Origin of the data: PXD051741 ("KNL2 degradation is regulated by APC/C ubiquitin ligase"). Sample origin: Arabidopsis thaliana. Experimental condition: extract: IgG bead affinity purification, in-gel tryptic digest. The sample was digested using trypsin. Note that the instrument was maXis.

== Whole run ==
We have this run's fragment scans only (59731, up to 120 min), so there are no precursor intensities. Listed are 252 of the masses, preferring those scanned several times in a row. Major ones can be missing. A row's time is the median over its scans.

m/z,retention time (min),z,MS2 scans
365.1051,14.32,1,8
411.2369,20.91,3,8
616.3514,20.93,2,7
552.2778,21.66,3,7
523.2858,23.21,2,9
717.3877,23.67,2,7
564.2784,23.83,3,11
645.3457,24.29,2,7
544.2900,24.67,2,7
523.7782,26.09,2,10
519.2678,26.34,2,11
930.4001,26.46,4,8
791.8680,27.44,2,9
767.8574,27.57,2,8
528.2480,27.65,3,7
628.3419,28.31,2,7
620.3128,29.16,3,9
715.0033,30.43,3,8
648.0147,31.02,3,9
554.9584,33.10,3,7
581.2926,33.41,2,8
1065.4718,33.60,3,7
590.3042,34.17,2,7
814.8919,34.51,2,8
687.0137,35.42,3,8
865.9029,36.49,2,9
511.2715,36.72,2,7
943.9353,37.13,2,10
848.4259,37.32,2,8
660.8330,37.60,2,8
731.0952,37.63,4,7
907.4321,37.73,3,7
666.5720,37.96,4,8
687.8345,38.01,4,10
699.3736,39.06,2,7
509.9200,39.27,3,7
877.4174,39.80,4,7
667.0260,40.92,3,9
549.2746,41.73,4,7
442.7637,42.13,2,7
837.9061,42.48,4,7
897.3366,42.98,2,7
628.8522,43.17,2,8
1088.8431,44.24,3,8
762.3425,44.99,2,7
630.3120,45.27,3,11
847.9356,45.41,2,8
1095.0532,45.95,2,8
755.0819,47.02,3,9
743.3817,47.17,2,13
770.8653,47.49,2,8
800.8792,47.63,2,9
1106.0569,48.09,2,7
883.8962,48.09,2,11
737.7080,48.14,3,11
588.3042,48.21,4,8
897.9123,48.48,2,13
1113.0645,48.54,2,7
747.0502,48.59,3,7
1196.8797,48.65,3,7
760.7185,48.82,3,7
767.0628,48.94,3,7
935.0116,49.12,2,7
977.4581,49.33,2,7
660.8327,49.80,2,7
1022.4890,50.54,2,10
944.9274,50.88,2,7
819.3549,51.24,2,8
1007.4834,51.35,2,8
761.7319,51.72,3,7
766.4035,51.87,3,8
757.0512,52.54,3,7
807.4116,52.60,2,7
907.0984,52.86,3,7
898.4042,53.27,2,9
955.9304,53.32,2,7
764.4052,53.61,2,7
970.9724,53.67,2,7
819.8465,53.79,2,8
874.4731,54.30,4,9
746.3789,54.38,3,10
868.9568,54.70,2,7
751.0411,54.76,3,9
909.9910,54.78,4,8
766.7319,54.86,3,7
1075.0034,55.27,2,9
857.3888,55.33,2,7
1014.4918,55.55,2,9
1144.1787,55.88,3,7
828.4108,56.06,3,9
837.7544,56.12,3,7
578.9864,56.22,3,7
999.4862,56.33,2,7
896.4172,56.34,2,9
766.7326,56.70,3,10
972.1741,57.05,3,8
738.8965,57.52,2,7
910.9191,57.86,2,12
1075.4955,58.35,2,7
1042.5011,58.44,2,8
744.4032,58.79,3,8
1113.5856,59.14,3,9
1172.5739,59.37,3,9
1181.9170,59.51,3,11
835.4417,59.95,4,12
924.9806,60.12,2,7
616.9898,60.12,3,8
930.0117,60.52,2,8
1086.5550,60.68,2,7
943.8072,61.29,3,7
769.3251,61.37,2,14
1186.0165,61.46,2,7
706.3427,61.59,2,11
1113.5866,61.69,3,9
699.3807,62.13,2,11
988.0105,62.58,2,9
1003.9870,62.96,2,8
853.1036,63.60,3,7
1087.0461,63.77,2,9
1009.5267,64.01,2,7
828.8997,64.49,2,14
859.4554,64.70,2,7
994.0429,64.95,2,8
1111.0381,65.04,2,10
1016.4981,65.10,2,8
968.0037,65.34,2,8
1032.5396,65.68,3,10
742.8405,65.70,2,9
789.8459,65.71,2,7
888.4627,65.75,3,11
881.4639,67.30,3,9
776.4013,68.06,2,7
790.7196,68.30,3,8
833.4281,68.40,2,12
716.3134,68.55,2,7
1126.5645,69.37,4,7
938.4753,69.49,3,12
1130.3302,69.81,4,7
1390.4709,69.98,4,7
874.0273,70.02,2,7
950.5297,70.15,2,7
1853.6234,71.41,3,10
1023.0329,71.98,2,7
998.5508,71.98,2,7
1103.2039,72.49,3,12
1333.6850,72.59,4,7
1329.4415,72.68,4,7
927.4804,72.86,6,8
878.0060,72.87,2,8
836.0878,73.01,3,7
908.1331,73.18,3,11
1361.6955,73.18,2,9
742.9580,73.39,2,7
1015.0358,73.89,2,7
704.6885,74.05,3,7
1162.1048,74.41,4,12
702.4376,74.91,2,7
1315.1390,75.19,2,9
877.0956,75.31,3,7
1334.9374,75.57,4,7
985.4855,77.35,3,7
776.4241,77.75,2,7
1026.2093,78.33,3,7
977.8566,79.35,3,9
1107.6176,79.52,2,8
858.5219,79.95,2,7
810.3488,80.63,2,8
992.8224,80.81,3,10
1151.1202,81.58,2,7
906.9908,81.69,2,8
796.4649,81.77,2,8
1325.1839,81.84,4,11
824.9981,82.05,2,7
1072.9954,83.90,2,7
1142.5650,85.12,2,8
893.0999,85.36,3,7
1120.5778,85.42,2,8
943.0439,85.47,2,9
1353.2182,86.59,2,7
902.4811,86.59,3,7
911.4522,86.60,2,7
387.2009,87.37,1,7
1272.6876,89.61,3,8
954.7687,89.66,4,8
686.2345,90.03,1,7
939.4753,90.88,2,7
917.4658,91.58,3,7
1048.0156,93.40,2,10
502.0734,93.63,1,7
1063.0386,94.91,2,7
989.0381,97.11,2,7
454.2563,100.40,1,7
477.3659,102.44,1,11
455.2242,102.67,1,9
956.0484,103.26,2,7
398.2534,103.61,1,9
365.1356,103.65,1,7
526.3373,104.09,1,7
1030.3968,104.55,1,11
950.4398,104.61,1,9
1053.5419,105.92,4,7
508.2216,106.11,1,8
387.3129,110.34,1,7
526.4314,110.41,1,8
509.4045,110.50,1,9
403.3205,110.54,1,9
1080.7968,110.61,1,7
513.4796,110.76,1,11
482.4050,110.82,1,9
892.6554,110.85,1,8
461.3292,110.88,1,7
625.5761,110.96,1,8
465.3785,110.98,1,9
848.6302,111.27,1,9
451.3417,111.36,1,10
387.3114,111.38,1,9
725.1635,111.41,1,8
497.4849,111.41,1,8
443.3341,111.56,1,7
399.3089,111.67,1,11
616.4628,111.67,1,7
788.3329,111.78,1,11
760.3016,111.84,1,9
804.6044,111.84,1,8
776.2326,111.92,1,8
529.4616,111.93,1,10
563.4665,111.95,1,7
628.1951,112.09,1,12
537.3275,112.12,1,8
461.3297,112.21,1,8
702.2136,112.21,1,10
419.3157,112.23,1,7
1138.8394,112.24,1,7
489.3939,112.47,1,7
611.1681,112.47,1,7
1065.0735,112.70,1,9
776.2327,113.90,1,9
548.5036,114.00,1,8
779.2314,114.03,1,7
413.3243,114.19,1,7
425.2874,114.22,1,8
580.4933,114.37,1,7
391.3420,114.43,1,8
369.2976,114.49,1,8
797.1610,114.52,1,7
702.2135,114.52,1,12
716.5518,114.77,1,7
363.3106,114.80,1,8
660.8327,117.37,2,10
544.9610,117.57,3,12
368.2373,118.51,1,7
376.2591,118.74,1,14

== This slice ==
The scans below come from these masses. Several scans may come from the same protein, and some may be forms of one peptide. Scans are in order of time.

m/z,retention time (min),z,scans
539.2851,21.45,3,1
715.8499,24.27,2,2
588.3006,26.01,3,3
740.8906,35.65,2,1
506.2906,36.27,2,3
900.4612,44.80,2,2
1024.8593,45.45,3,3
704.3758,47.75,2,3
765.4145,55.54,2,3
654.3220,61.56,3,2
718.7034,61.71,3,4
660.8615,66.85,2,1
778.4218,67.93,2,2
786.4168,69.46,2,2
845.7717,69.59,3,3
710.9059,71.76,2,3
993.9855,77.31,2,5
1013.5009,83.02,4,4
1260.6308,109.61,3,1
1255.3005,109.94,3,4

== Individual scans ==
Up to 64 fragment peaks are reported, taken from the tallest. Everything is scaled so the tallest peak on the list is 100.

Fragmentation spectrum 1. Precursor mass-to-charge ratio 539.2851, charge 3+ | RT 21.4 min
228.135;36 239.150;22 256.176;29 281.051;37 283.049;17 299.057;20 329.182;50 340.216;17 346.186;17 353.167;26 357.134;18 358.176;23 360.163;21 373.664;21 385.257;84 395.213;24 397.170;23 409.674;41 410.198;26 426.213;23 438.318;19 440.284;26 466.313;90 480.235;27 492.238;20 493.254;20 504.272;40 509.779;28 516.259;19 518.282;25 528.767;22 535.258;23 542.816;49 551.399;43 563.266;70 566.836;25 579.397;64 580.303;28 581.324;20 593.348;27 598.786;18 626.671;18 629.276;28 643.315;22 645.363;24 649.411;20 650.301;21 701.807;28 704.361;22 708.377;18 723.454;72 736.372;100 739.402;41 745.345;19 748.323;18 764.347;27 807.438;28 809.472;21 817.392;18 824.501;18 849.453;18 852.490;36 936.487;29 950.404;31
Peak annotations: y5 at 563.266, y6 +S at 650.301, y7 +N at 764.347, y9 +GE at 950.404, b2 +VR at 256.176, b4 +PL at 466.313, b5 +L at 579.397, b7 +SG at 723.454, b8 +E at 852.490, y3-H2O at 329.182, y7-H2O 2+ at 373.664, b2-NH3 at 239.150, b6-NH3 at 649.411, b10-H2O 2+ at 518.282, a4 at 438.318, a5 at 551.399, a8 at 824.501
Call: VRPLLSGENSSEEAK
Assignment confidence: good

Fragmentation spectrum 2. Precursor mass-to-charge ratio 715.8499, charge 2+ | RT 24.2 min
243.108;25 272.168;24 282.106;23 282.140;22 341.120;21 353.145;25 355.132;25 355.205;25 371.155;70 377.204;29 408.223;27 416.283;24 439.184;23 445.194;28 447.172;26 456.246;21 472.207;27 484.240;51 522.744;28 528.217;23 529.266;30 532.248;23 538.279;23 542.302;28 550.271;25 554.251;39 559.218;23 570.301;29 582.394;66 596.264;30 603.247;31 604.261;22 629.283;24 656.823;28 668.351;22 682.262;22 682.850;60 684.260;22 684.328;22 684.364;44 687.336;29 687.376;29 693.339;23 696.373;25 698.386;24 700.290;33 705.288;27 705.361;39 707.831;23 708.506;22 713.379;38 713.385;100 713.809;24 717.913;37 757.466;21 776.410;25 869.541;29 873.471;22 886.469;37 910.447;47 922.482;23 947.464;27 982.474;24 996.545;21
Peak annotations: none
Call: unassigned

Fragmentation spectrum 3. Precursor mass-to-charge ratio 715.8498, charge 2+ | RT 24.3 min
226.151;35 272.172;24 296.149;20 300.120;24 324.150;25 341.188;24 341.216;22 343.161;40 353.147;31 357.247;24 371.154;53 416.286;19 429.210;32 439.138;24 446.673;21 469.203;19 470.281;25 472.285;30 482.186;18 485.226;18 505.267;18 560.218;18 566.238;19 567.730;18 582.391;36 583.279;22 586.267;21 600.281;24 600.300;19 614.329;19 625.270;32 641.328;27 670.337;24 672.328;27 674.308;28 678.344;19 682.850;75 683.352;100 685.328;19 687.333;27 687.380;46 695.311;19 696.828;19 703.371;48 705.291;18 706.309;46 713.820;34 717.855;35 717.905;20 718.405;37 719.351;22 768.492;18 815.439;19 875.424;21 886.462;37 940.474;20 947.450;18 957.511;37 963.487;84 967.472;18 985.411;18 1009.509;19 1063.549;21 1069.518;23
Peak annotations: none
Call: no confident match

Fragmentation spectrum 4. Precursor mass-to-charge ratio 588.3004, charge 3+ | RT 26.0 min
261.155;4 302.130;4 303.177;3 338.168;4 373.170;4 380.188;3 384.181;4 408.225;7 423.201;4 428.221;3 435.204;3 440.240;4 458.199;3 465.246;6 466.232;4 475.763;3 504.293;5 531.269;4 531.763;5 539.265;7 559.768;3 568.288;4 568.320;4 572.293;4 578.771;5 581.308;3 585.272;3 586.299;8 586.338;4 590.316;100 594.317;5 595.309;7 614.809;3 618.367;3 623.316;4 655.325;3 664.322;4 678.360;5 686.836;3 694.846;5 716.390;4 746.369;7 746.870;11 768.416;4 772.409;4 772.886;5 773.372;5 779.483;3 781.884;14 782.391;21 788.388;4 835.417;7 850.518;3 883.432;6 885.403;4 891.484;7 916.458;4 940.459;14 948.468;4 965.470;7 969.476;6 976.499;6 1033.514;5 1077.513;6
Peak annotations: y2 +QR at 303.177, y3 +H at 440.240, y4 +Q at 568.288, y5 +S at 655.325, y6 +I at 768.416, y7 +D at 883.432, y8 +G at 940.459, y9 +H at 1077.513, y9 2+ at 539.265, y13 2+ at 746.369, y14 2+ +A at 781.884, y12-H2O 2+ at 686.836, y14-H2O 2+ at 772.886, y14-NH3 2+ at 773.372, internal-ATEA at 373.170, internal-LHGD at 423.201, y13 2+ isotope at 746.870, y14 2+ isotope at 782.391
Call: SIATEALHGDISQHQR
Assignment confidence: firm

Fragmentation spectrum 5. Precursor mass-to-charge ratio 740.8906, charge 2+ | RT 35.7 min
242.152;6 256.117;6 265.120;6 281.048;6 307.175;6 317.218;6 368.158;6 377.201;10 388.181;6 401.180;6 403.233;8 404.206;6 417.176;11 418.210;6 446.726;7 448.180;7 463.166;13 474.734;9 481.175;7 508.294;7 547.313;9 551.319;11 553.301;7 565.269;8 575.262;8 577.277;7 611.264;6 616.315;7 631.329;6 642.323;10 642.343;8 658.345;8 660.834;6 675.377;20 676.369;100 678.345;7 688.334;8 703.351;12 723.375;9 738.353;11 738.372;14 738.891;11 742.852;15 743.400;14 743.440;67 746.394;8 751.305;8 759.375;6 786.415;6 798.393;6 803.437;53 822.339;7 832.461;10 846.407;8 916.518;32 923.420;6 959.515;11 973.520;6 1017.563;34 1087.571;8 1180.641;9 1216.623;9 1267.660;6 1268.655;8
Peak annotations: y5 at 547.313, y6 +Q at 675.377, y7 +Q at 803.437, y8 +I at 916.518, y9 +T at 1017.563, y10 +Y at 1180.641, y11 +S at 1267.660, b6 at 565.269, b7 +I at 678.345, y6-NH3 at 658.345, y7-NH3 at 786.415, y11 isotope at 1268.655
Call: GGVSYTIQQSALTR
Assignment confidence: firm

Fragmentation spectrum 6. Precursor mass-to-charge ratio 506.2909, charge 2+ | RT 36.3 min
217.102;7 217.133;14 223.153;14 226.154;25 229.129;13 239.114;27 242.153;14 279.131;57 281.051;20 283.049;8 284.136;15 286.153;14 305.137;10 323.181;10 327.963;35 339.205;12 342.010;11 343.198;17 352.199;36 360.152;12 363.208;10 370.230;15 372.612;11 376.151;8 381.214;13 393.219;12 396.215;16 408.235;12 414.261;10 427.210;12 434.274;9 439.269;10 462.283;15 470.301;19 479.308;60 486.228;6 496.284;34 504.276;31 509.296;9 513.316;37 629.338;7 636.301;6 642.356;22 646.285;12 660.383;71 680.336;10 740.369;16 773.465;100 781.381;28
Peak annotations: y4 at 513.316, y5 +F at 660.383, y6 +L at 773.465, b2 +TH at 239.114, b3 +L at 352.199, y2-NH3 at 286.153, y4-NH3 at 496.284, internal-PIQ at 339.205
Call: THLFPIQR
Assignment confidence: tentative

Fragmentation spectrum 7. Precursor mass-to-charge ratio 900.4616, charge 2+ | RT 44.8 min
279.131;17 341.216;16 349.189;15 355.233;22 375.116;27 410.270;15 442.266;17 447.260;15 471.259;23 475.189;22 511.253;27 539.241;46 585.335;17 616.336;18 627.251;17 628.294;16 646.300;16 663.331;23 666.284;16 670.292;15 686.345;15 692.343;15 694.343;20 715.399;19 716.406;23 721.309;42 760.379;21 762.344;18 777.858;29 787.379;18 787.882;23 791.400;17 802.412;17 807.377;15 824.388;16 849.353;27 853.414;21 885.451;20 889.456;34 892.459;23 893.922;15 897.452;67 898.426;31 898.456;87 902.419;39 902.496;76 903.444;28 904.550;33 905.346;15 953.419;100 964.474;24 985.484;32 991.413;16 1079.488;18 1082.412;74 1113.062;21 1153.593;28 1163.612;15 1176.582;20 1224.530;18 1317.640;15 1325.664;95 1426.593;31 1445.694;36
Peak annotations: y4 at 511.253, y10 at 1153.593, y12 +EY at 1445.694, y13 2+ +Q at 787.379, b3 +LLQ at 355.233, b10 at 1176.582, y13 2+ isotope at 787.882
Call: LLQEYNSSLQLYNSK
Assignment confidence: good

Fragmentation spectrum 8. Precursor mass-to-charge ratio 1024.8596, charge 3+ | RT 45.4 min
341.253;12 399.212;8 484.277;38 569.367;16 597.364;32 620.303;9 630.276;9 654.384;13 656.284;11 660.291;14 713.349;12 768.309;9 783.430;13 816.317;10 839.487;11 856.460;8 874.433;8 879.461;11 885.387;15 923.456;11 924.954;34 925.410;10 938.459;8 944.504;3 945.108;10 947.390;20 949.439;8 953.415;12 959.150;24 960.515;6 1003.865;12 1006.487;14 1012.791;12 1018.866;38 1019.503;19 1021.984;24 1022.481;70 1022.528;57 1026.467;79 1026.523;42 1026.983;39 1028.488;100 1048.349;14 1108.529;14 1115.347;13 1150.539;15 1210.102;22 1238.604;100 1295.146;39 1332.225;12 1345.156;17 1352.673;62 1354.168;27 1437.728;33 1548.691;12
Peak annotations: y8 at 874.433, y18 2+ at 923.456, y24 2+ at 1210.102, y25 2+ +G at 1238.604, y26 2+ +L at 1295.146, y27 2+ +D at 1352.673, y29 2+ +GI at 1437.728, b5 at 484.277, b6 +L at 597.364, b7 +G at 654.384, a6 at 569.367, parent-H2O 3+ at 1018.866
Call: VVGIDLGTTNSAVAAM(+15.99)EGGKPTIVTNAEGQR
Assignment confidence: tentative

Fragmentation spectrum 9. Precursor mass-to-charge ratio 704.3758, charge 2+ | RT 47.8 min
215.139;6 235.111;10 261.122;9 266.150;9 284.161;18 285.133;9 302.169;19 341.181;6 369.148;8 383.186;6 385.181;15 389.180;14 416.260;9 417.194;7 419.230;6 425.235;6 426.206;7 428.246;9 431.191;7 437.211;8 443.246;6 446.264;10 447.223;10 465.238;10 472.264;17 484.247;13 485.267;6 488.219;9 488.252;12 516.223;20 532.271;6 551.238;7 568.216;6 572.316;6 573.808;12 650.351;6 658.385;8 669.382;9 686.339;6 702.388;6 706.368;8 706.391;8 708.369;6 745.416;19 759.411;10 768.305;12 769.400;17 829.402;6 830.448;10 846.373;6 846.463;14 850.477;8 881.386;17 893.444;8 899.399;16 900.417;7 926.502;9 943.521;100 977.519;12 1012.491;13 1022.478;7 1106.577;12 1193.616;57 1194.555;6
Peak annotations: y4 at 416.260, y6 +LE at 658.385, y7 +S at 745.416, y8 +T at 846.463, y9 +P at 943.521, y9 2+ at 472.264, y10 +Y at 1106.577, y11 +S at 1193.616, b2 +TI at 215.139, b3 +S at 302.169, b4 +Y at 465.238, y9-NH3 at 926.502, b3-H2O at 284.161, b4-H2O at 447.223, internal-YP at 261.122
Call: TISYPTSLEALGR
Assignment confidence: firm

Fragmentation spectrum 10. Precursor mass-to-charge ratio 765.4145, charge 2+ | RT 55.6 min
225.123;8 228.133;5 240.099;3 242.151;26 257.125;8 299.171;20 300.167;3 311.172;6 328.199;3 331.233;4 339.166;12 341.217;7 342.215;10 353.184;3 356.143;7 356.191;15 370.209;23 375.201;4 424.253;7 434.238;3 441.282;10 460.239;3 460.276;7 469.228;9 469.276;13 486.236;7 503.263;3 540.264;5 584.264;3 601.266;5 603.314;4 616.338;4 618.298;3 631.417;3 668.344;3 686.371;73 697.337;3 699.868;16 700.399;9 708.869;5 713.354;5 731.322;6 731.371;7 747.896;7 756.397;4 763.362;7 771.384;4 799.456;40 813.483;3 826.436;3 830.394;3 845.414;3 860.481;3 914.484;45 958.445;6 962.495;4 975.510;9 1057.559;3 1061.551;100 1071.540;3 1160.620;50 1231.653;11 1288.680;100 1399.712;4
Peak annotations: y3 +IAK at 331.233, y4 +E at 460.276, y6 +PE at 686.371, y7 +L at 799.456, y8 +D at 914.484, y9 +F at 1061.551, y10 +V at 1160.620, y11 +A at 1231.653, y12 +G at 1288.680, y13 2+ +Q at 708.869, b2 +IQ at 242.151, b3 +G at 299.171, b4 +A at 370.209, b5 +V at 469.276, b6 +F at 616.338, b7 +D at 731.371, y13-NH3 at 1399.712, y13-H2O 2+ at 699.868, b2-NH3 at 225.123, b4-NH3 at 353.184, b7-H2O at 713.354, b8-H2O at 826.436, a4 at 342.215, a5 at 441.282, internal-GAV at 228.133, internal-QGA at 257.125, internal-PEE at 356.143, internal-QGAV at 356.191, internal-GAVF at 375.201, internal-LPEE at 469.228, internal-PEEIA at 540.264
Call: IQGAVFDLPEEIAK
Assignment confidence: firm

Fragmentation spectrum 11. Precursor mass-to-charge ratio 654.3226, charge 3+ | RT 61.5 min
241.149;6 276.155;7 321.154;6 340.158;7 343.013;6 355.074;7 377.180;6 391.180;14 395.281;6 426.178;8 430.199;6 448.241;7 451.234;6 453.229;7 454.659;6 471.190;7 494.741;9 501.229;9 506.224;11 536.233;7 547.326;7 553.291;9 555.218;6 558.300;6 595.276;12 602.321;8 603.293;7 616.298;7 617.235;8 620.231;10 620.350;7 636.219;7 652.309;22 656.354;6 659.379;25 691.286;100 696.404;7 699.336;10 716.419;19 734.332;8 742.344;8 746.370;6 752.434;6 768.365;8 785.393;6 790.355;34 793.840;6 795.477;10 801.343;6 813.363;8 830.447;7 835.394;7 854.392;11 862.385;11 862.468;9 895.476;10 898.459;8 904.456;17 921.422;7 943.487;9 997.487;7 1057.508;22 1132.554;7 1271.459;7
Peak annotations: y2 +EK at 276.155, y3 +D at 391.180, y6 +GDQ at 691.286, y7 +V at 790.355, y14 2+ at 785.393, b4 at 506.224, b8 at 943.487, y4-H2O at 501.229, y5-NH3 at 617.235, b6-NH3 at 699.336
Call: YLDNPLNIDLVGDQDEK
Assignment confidence: good

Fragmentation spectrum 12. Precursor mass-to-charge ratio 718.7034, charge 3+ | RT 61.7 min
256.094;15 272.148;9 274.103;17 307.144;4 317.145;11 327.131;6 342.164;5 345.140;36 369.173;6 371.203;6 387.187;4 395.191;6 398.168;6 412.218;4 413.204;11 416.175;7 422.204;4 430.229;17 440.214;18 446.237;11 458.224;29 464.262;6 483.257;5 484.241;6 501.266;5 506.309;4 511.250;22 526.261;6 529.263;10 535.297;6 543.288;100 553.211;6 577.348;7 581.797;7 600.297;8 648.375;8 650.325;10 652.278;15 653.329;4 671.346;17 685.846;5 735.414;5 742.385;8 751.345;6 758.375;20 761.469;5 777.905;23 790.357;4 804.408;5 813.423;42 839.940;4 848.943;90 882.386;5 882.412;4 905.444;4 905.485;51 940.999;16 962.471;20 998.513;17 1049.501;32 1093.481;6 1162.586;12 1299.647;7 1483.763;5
Peak annotations: y4 at 446.237, y5 +P at 543.288, y5 2+ at 272.148, y7 +SQ at 758.375, y8 +F at 905.444, y9 +G at 962.471, y10 +S at 1049.501, y11 +L at 1162.586, y11 2+ at 581.797, y12 +H at 1299.647, y12 2+ at 650.325, y13 2+ +A at 685.846, y15 2+ +AL at 777.905, y16 2+ +A at 813.423, y17 2+ +A at 848.943, y18 2+ +L at 905.485, y19 2+ +A at 940.999, y20 2+ +D at 998.513, b3 +GTD at 274.103, b4 +A at 345.140, b5 +L at 458.224, b6 +A at 529.263, b7 +A at 600.297, b16 at 1483.763, b16 2+ at 742.385, y5-NH3 at 526.261, y17-H2O 2+ at 839.940, b3-H2O at 256.094, b4-H2O at 327.131, b5-H2O at 440.214, b6-H2O at 511.250, b8-H2O at 653.329, a4 at 317.145, a5 at 430.229, a6 at 501.266
Call: GTDALAAALAHLSGFSQPPSSR
Assignment confidence: firm

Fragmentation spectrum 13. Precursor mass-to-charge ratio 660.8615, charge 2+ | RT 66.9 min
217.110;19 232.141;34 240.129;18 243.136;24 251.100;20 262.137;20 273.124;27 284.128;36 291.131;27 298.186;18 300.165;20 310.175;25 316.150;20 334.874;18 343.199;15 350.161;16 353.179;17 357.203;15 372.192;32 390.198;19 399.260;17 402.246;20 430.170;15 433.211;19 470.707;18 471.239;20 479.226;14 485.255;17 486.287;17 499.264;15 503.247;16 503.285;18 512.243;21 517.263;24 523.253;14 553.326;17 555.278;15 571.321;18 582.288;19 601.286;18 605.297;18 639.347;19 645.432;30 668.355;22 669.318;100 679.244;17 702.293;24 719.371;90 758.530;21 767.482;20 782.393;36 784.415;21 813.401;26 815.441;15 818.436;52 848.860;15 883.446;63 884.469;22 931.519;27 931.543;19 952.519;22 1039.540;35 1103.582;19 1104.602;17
Peak annotations: y7 at 719.371, y8 +V at 818.436, y9 +L at 931.519, b2 +(+42.01)-FT at 291.131, b3 +V at 390.198, b4 +L at 503.285, y6-NH3 2+ at 316.150, b2-H2O at 273.124, b3-H2O at 372.192
Call: (+42.01)-FTVLVATDVASR
Assignment confidence: speculative

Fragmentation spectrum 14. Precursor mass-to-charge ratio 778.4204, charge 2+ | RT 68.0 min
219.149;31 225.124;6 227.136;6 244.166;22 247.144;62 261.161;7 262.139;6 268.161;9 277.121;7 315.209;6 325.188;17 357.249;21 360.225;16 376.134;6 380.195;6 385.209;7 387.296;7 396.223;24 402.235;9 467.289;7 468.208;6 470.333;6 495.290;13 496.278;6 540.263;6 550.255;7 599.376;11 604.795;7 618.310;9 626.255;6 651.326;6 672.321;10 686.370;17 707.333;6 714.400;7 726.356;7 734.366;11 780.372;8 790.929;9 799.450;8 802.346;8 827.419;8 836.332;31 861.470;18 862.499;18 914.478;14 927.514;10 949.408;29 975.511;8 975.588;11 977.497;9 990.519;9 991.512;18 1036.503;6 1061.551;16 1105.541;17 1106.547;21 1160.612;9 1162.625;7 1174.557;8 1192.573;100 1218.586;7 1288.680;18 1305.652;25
Relative to scan 10, the neutral mass is about 26.01 Da heavier. Shared peaks include that scan's y6, y7, y8, y9, y10 and y12. Moved by the same mass: that scan's b2 to 268.161, b3 to 325.188, b4 to 396.223, b5 to 495.290.
Peak annotations: y6 at 686.370, y7 +L at 799.450, y8 +D at 914.478, y9 +F at 1061.551, y10 +V at 1160.612, y12 +GA at 1288.680, b2 +(+26.02)-IQ at 268.161, b3 +G at 325.188, b4 +A at 396.223, b5 +V at 495.290
Call: (+26.02)-IQGAVFDLPEEIAK
Assignment confidence: good

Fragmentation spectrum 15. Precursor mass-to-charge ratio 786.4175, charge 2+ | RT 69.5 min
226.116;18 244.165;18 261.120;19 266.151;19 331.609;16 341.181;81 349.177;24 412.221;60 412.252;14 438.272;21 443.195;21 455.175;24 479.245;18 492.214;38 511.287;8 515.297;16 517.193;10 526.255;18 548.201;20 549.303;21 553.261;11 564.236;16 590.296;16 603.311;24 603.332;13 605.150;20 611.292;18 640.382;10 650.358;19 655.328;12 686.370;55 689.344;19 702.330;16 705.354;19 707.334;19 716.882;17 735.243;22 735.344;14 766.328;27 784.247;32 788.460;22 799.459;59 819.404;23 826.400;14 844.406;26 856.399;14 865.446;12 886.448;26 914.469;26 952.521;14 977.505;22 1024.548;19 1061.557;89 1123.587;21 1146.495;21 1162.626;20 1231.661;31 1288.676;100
Relative to scan 10, the neutral mass is about 42.01 Da heavier. Shared peaks include that scan's y6, y7, y8, y9, y11 and y12. Shifted by that mass: that scan's b3 to 341.181, b4 to 412.221, b5 to 511.287.
Peak annotations: y6 at 686.370, y7 +L at 799.459, y8 +D at 914.469, y9 +F at 1061.557, y11 +AV at 1231.661, y12 +G at 1288.676, b3 +(+42.01)-IQG at 341.181, b4 +A at 412.221, b5 +V at 511.287, b2-H2O at 266.151
Call: (+42.01)-IQGAVFDLPEEIAK
Assignment confidence: good

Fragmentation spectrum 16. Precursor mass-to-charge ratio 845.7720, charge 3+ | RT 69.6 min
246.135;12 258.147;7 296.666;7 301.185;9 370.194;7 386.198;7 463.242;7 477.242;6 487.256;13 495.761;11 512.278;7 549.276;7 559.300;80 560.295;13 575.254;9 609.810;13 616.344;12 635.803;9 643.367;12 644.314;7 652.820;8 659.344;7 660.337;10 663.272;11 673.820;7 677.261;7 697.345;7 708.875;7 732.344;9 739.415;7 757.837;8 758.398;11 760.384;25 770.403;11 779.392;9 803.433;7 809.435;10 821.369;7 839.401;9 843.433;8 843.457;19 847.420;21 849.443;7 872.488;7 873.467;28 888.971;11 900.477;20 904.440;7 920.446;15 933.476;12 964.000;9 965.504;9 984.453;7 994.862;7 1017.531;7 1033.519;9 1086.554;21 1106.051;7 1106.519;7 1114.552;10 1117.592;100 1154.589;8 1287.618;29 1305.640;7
Peak annotations: y3 +GPK at 301.185, y5 +AD at 487.256, y7 +AT at 659.344, y8 +T at 760.384, y9 +I at 873.467, y11 +PF at 1117.592, y11 2+ at 559.300, b6 at 643.367, b8 +TQ at 872.488, b12 at 1305.640, b5-H2O at 512.278, b12-H2O at 1287.618
Call: IELSSLTQTNMSLPFITATADGPK
Assignment confidence: good

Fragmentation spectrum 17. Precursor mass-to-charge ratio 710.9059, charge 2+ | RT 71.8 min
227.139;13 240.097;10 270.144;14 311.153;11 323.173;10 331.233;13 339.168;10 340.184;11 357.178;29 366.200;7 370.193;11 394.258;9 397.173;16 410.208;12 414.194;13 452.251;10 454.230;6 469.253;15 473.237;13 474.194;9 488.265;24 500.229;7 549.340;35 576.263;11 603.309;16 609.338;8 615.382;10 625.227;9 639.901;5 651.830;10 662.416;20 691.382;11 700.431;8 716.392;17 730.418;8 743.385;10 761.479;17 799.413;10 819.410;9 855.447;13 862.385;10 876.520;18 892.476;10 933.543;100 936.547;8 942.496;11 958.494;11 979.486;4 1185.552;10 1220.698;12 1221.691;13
Peak annotations: y3 +LAK at 331.233, y5 +FA at 549.340, y6 +I at 662.416, y7 +V at 761.479, y8 +D at 876.520, y9 +G at 933.543, y12 +SSL at 1220.698, b5 at 488.265, b3-H2O at 270.144, b4-H2O at 357.178
Call: SLSSLGDVIFALAK
Assignment confidence: firm

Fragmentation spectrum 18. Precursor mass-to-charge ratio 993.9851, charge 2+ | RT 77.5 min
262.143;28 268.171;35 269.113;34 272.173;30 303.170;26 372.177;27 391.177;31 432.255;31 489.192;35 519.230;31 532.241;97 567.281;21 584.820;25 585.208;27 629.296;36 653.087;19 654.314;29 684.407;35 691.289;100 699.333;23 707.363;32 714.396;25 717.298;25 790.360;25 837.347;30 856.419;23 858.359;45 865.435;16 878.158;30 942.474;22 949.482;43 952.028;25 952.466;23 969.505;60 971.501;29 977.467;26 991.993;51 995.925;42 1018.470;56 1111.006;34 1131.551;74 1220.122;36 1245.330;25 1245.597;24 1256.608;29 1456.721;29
Against scan 11, the neutral mass is about 26.01 Da heavier. Recurring here: that scan's y3, y6 and y7. Shifted by that mass: scan 11's b4 to 532.241, b8 to 969.505.
Peak annotations: y3 +DEK at 391.177, y6 +GDQ at 691.289, y7 +V at 790.360, y9 +DL at 1018.470, y10 +I at 1131.551, y11 +N at 1245.597, b2 +(+26.02)-YL at 303.170, b4 +DN at 532.241, b5 +P at 629.296, b7 +LN at 856.419, b8 +I at 969.505, b8-NH3 at 952.466
Call: (+26.02)-YLDNPLNIDLVGDQDEK
Assignment confidence: good

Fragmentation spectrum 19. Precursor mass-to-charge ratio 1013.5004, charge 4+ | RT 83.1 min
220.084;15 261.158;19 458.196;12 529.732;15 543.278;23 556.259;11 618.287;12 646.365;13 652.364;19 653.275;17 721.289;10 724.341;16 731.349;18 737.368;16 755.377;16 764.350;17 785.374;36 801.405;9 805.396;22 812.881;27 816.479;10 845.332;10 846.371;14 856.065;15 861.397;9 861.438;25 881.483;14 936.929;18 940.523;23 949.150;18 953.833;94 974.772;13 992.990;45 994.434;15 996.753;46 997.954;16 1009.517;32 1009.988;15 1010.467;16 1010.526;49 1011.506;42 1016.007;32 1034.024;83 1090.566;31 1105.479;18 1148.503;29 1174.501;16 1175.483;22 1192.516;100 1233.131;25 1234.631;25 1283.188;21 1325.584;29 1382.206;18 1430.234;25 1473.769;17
Peak annotations: y20 2+ at 1034.024, y21 2+ +L at 1090.566, y24 2+ +GDL at 1233.131, y28 2+ at 1430.234, y28 3+ at 953.833, y29 2+ +S at 1473.769, b7 at 845.332, b9 +FI at 1105.479, b10 +S at 1192.516, b18 2+ at 992.990, y12-NH3 at 1234.631, b10-H2O at 1174.501
Call: DVGC(+57.02)HFEFISPPTVGDLLESSADQVVATLNGVHPDSIK
Assignment confidence: tentative

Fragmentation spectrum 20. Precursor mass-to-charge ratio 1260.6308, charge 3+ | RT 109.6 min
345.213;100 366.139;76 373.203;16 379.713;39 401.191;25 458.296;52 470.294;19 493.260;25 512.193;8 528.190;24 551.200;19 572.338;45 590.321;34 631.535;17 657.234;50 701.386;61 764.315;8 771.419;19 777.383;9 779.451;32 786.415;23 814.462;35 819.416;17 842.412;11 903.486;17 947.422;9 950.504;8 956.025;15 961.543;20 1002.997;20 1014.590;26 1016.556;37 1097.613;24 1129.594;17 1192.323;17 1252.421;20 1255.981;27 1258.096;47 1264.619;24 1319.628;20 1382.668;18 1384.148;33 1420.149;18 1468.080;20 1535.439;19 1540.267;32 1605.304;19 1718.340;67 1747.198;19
Peak annotations: y3 +PTK at 345.213, y4 +L at 458.296, y5 +N at 572.338, y6 +E at 701.386, y7 +L at 814.462, y9 +SI at 1014.590, y14 2+ at 786.415, y25 2+ at 1382.668, b8 at 903.486, b9 +L at 1016.556
Call: LGEVEYLVLDEADQM(+15.99)LAVGFEEAVESILENLPTK
Assignment confidence: good

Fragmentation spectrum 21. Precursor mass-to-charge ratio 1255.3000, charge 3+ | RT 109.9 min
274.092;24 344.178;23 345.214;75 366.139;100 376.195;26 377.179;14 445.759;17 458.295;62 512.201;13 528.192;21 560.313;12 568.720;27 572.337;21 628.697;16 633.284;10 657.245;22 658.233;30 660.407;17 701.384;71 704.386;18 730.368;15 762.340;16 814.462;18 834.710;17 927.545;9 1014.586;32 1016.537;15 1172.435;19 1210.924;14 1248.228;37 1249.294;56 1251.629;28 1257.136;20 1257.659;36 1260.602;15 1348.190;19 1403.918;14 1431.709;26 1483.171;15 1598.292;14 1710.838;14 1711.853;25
Against scan 20, the neutral mass is about 15.99 Da lighter. The peaks in common include that scan's y3, y4, y5, y6, y7 and y9.
Peak annotations: y3 +PTK at 345.214, y4 +L at 458.295, y5 +N at 572.337, y6 +E at 701.384, y7 +L at 814.462, y8 +I at 927.545, y9 +S at 1014.586, parent-H2O 3+ at 1249.294
Call: LGEVEYLVLDEADQMLAVGFEEAVESILENLPTK
Assignment confidence: tentative

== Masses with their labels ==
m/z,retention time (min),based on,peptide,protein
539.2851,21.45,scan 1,VRPLLSGENSSEEAK,KIN14M
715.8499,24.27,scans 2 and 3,not assigned,-
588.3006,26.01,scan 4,SIATEALHGDISQHQR,RH3
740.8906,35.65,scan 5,GGVSYTIQQSALTR,RH3
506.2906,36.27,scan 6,THLFPIQR (only a guess),"RH3, if the peptide is right"
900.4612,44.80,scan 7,LLQEYNSSLQLYNSK,KIN14M (or a close relative)
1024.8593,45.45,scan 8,VVGIDLGTTNSAVAAM(+15.99)EGGKPTIVTNAEGQR (uncertain),"HSP70-7 (or a close relative), if the peptide is right"
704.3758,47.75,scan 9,TISYPTSLEALGR,KIN14M (or a close relative)
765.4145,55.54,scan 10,IQGAVFDLPEEIAK,RH3
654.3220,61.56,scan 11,YLDNPLNIDLVGDQDEK,RH3
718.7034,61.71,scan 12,GTDALAAALAHLSGFSQPPSSR,RH3
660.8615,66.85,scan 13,(+42.01)-FTVLVATDVASR (only a guess),"RH3, if the peptide is right"
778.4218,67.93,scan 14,(+26.02)-IQGAVFDLPEEIAK,RH3
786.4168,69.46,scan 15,(+42.01)-IQGAVFDLPEEIAK,RH3
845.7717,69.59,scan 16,IELSSLTQTNMSLPFITATADGPK,HSP70-7 (or a close relative)
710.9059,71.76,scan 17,SLSSLGDVIFALAK,KIN14M (or a close relative)
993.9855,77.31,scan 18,(+26.02)-YLDNPLNIDLVGDQDEK,RH3
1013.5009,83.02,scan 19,DVGC(+57.02)HFEFISPPTVGDLLESSADQVVATLNGVHPDSIK (uncertain),"RH3, if the peptide is right"
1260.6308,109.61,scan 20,LGEVEYLVLDEADQM(+15.99)LAVGFEEAVESILENLPTK,RH3
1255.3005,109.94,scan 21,LGEVEYLVLDEADQMLAVGFEEAVESILENLPTK (uncertain),"RH3, if the peptide is right"

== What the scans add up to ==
- Scans 1, 7, 9 and 17: 4 peptides of Kinesin-like protein KIN-14M (KIN14M, P46864). These scans cover residues 191-205, 394-421 and 656-669 of its 745 residues. 3 of the peptides could also come from a close relative.
- Scans 4, 5, 10, 11, 12, 14, 15, 18 and 20: 6 peptides of DEAD-box ATP-dependent RNA helicase 3, chloroplastic (RH3, Q8L7S8). These scans cover residues 214-227, 250-283, 304-320, 374-389, 519-540 and 596-609 of its 748 residues. Scans 6, 13, 19 and 21 may belong here too.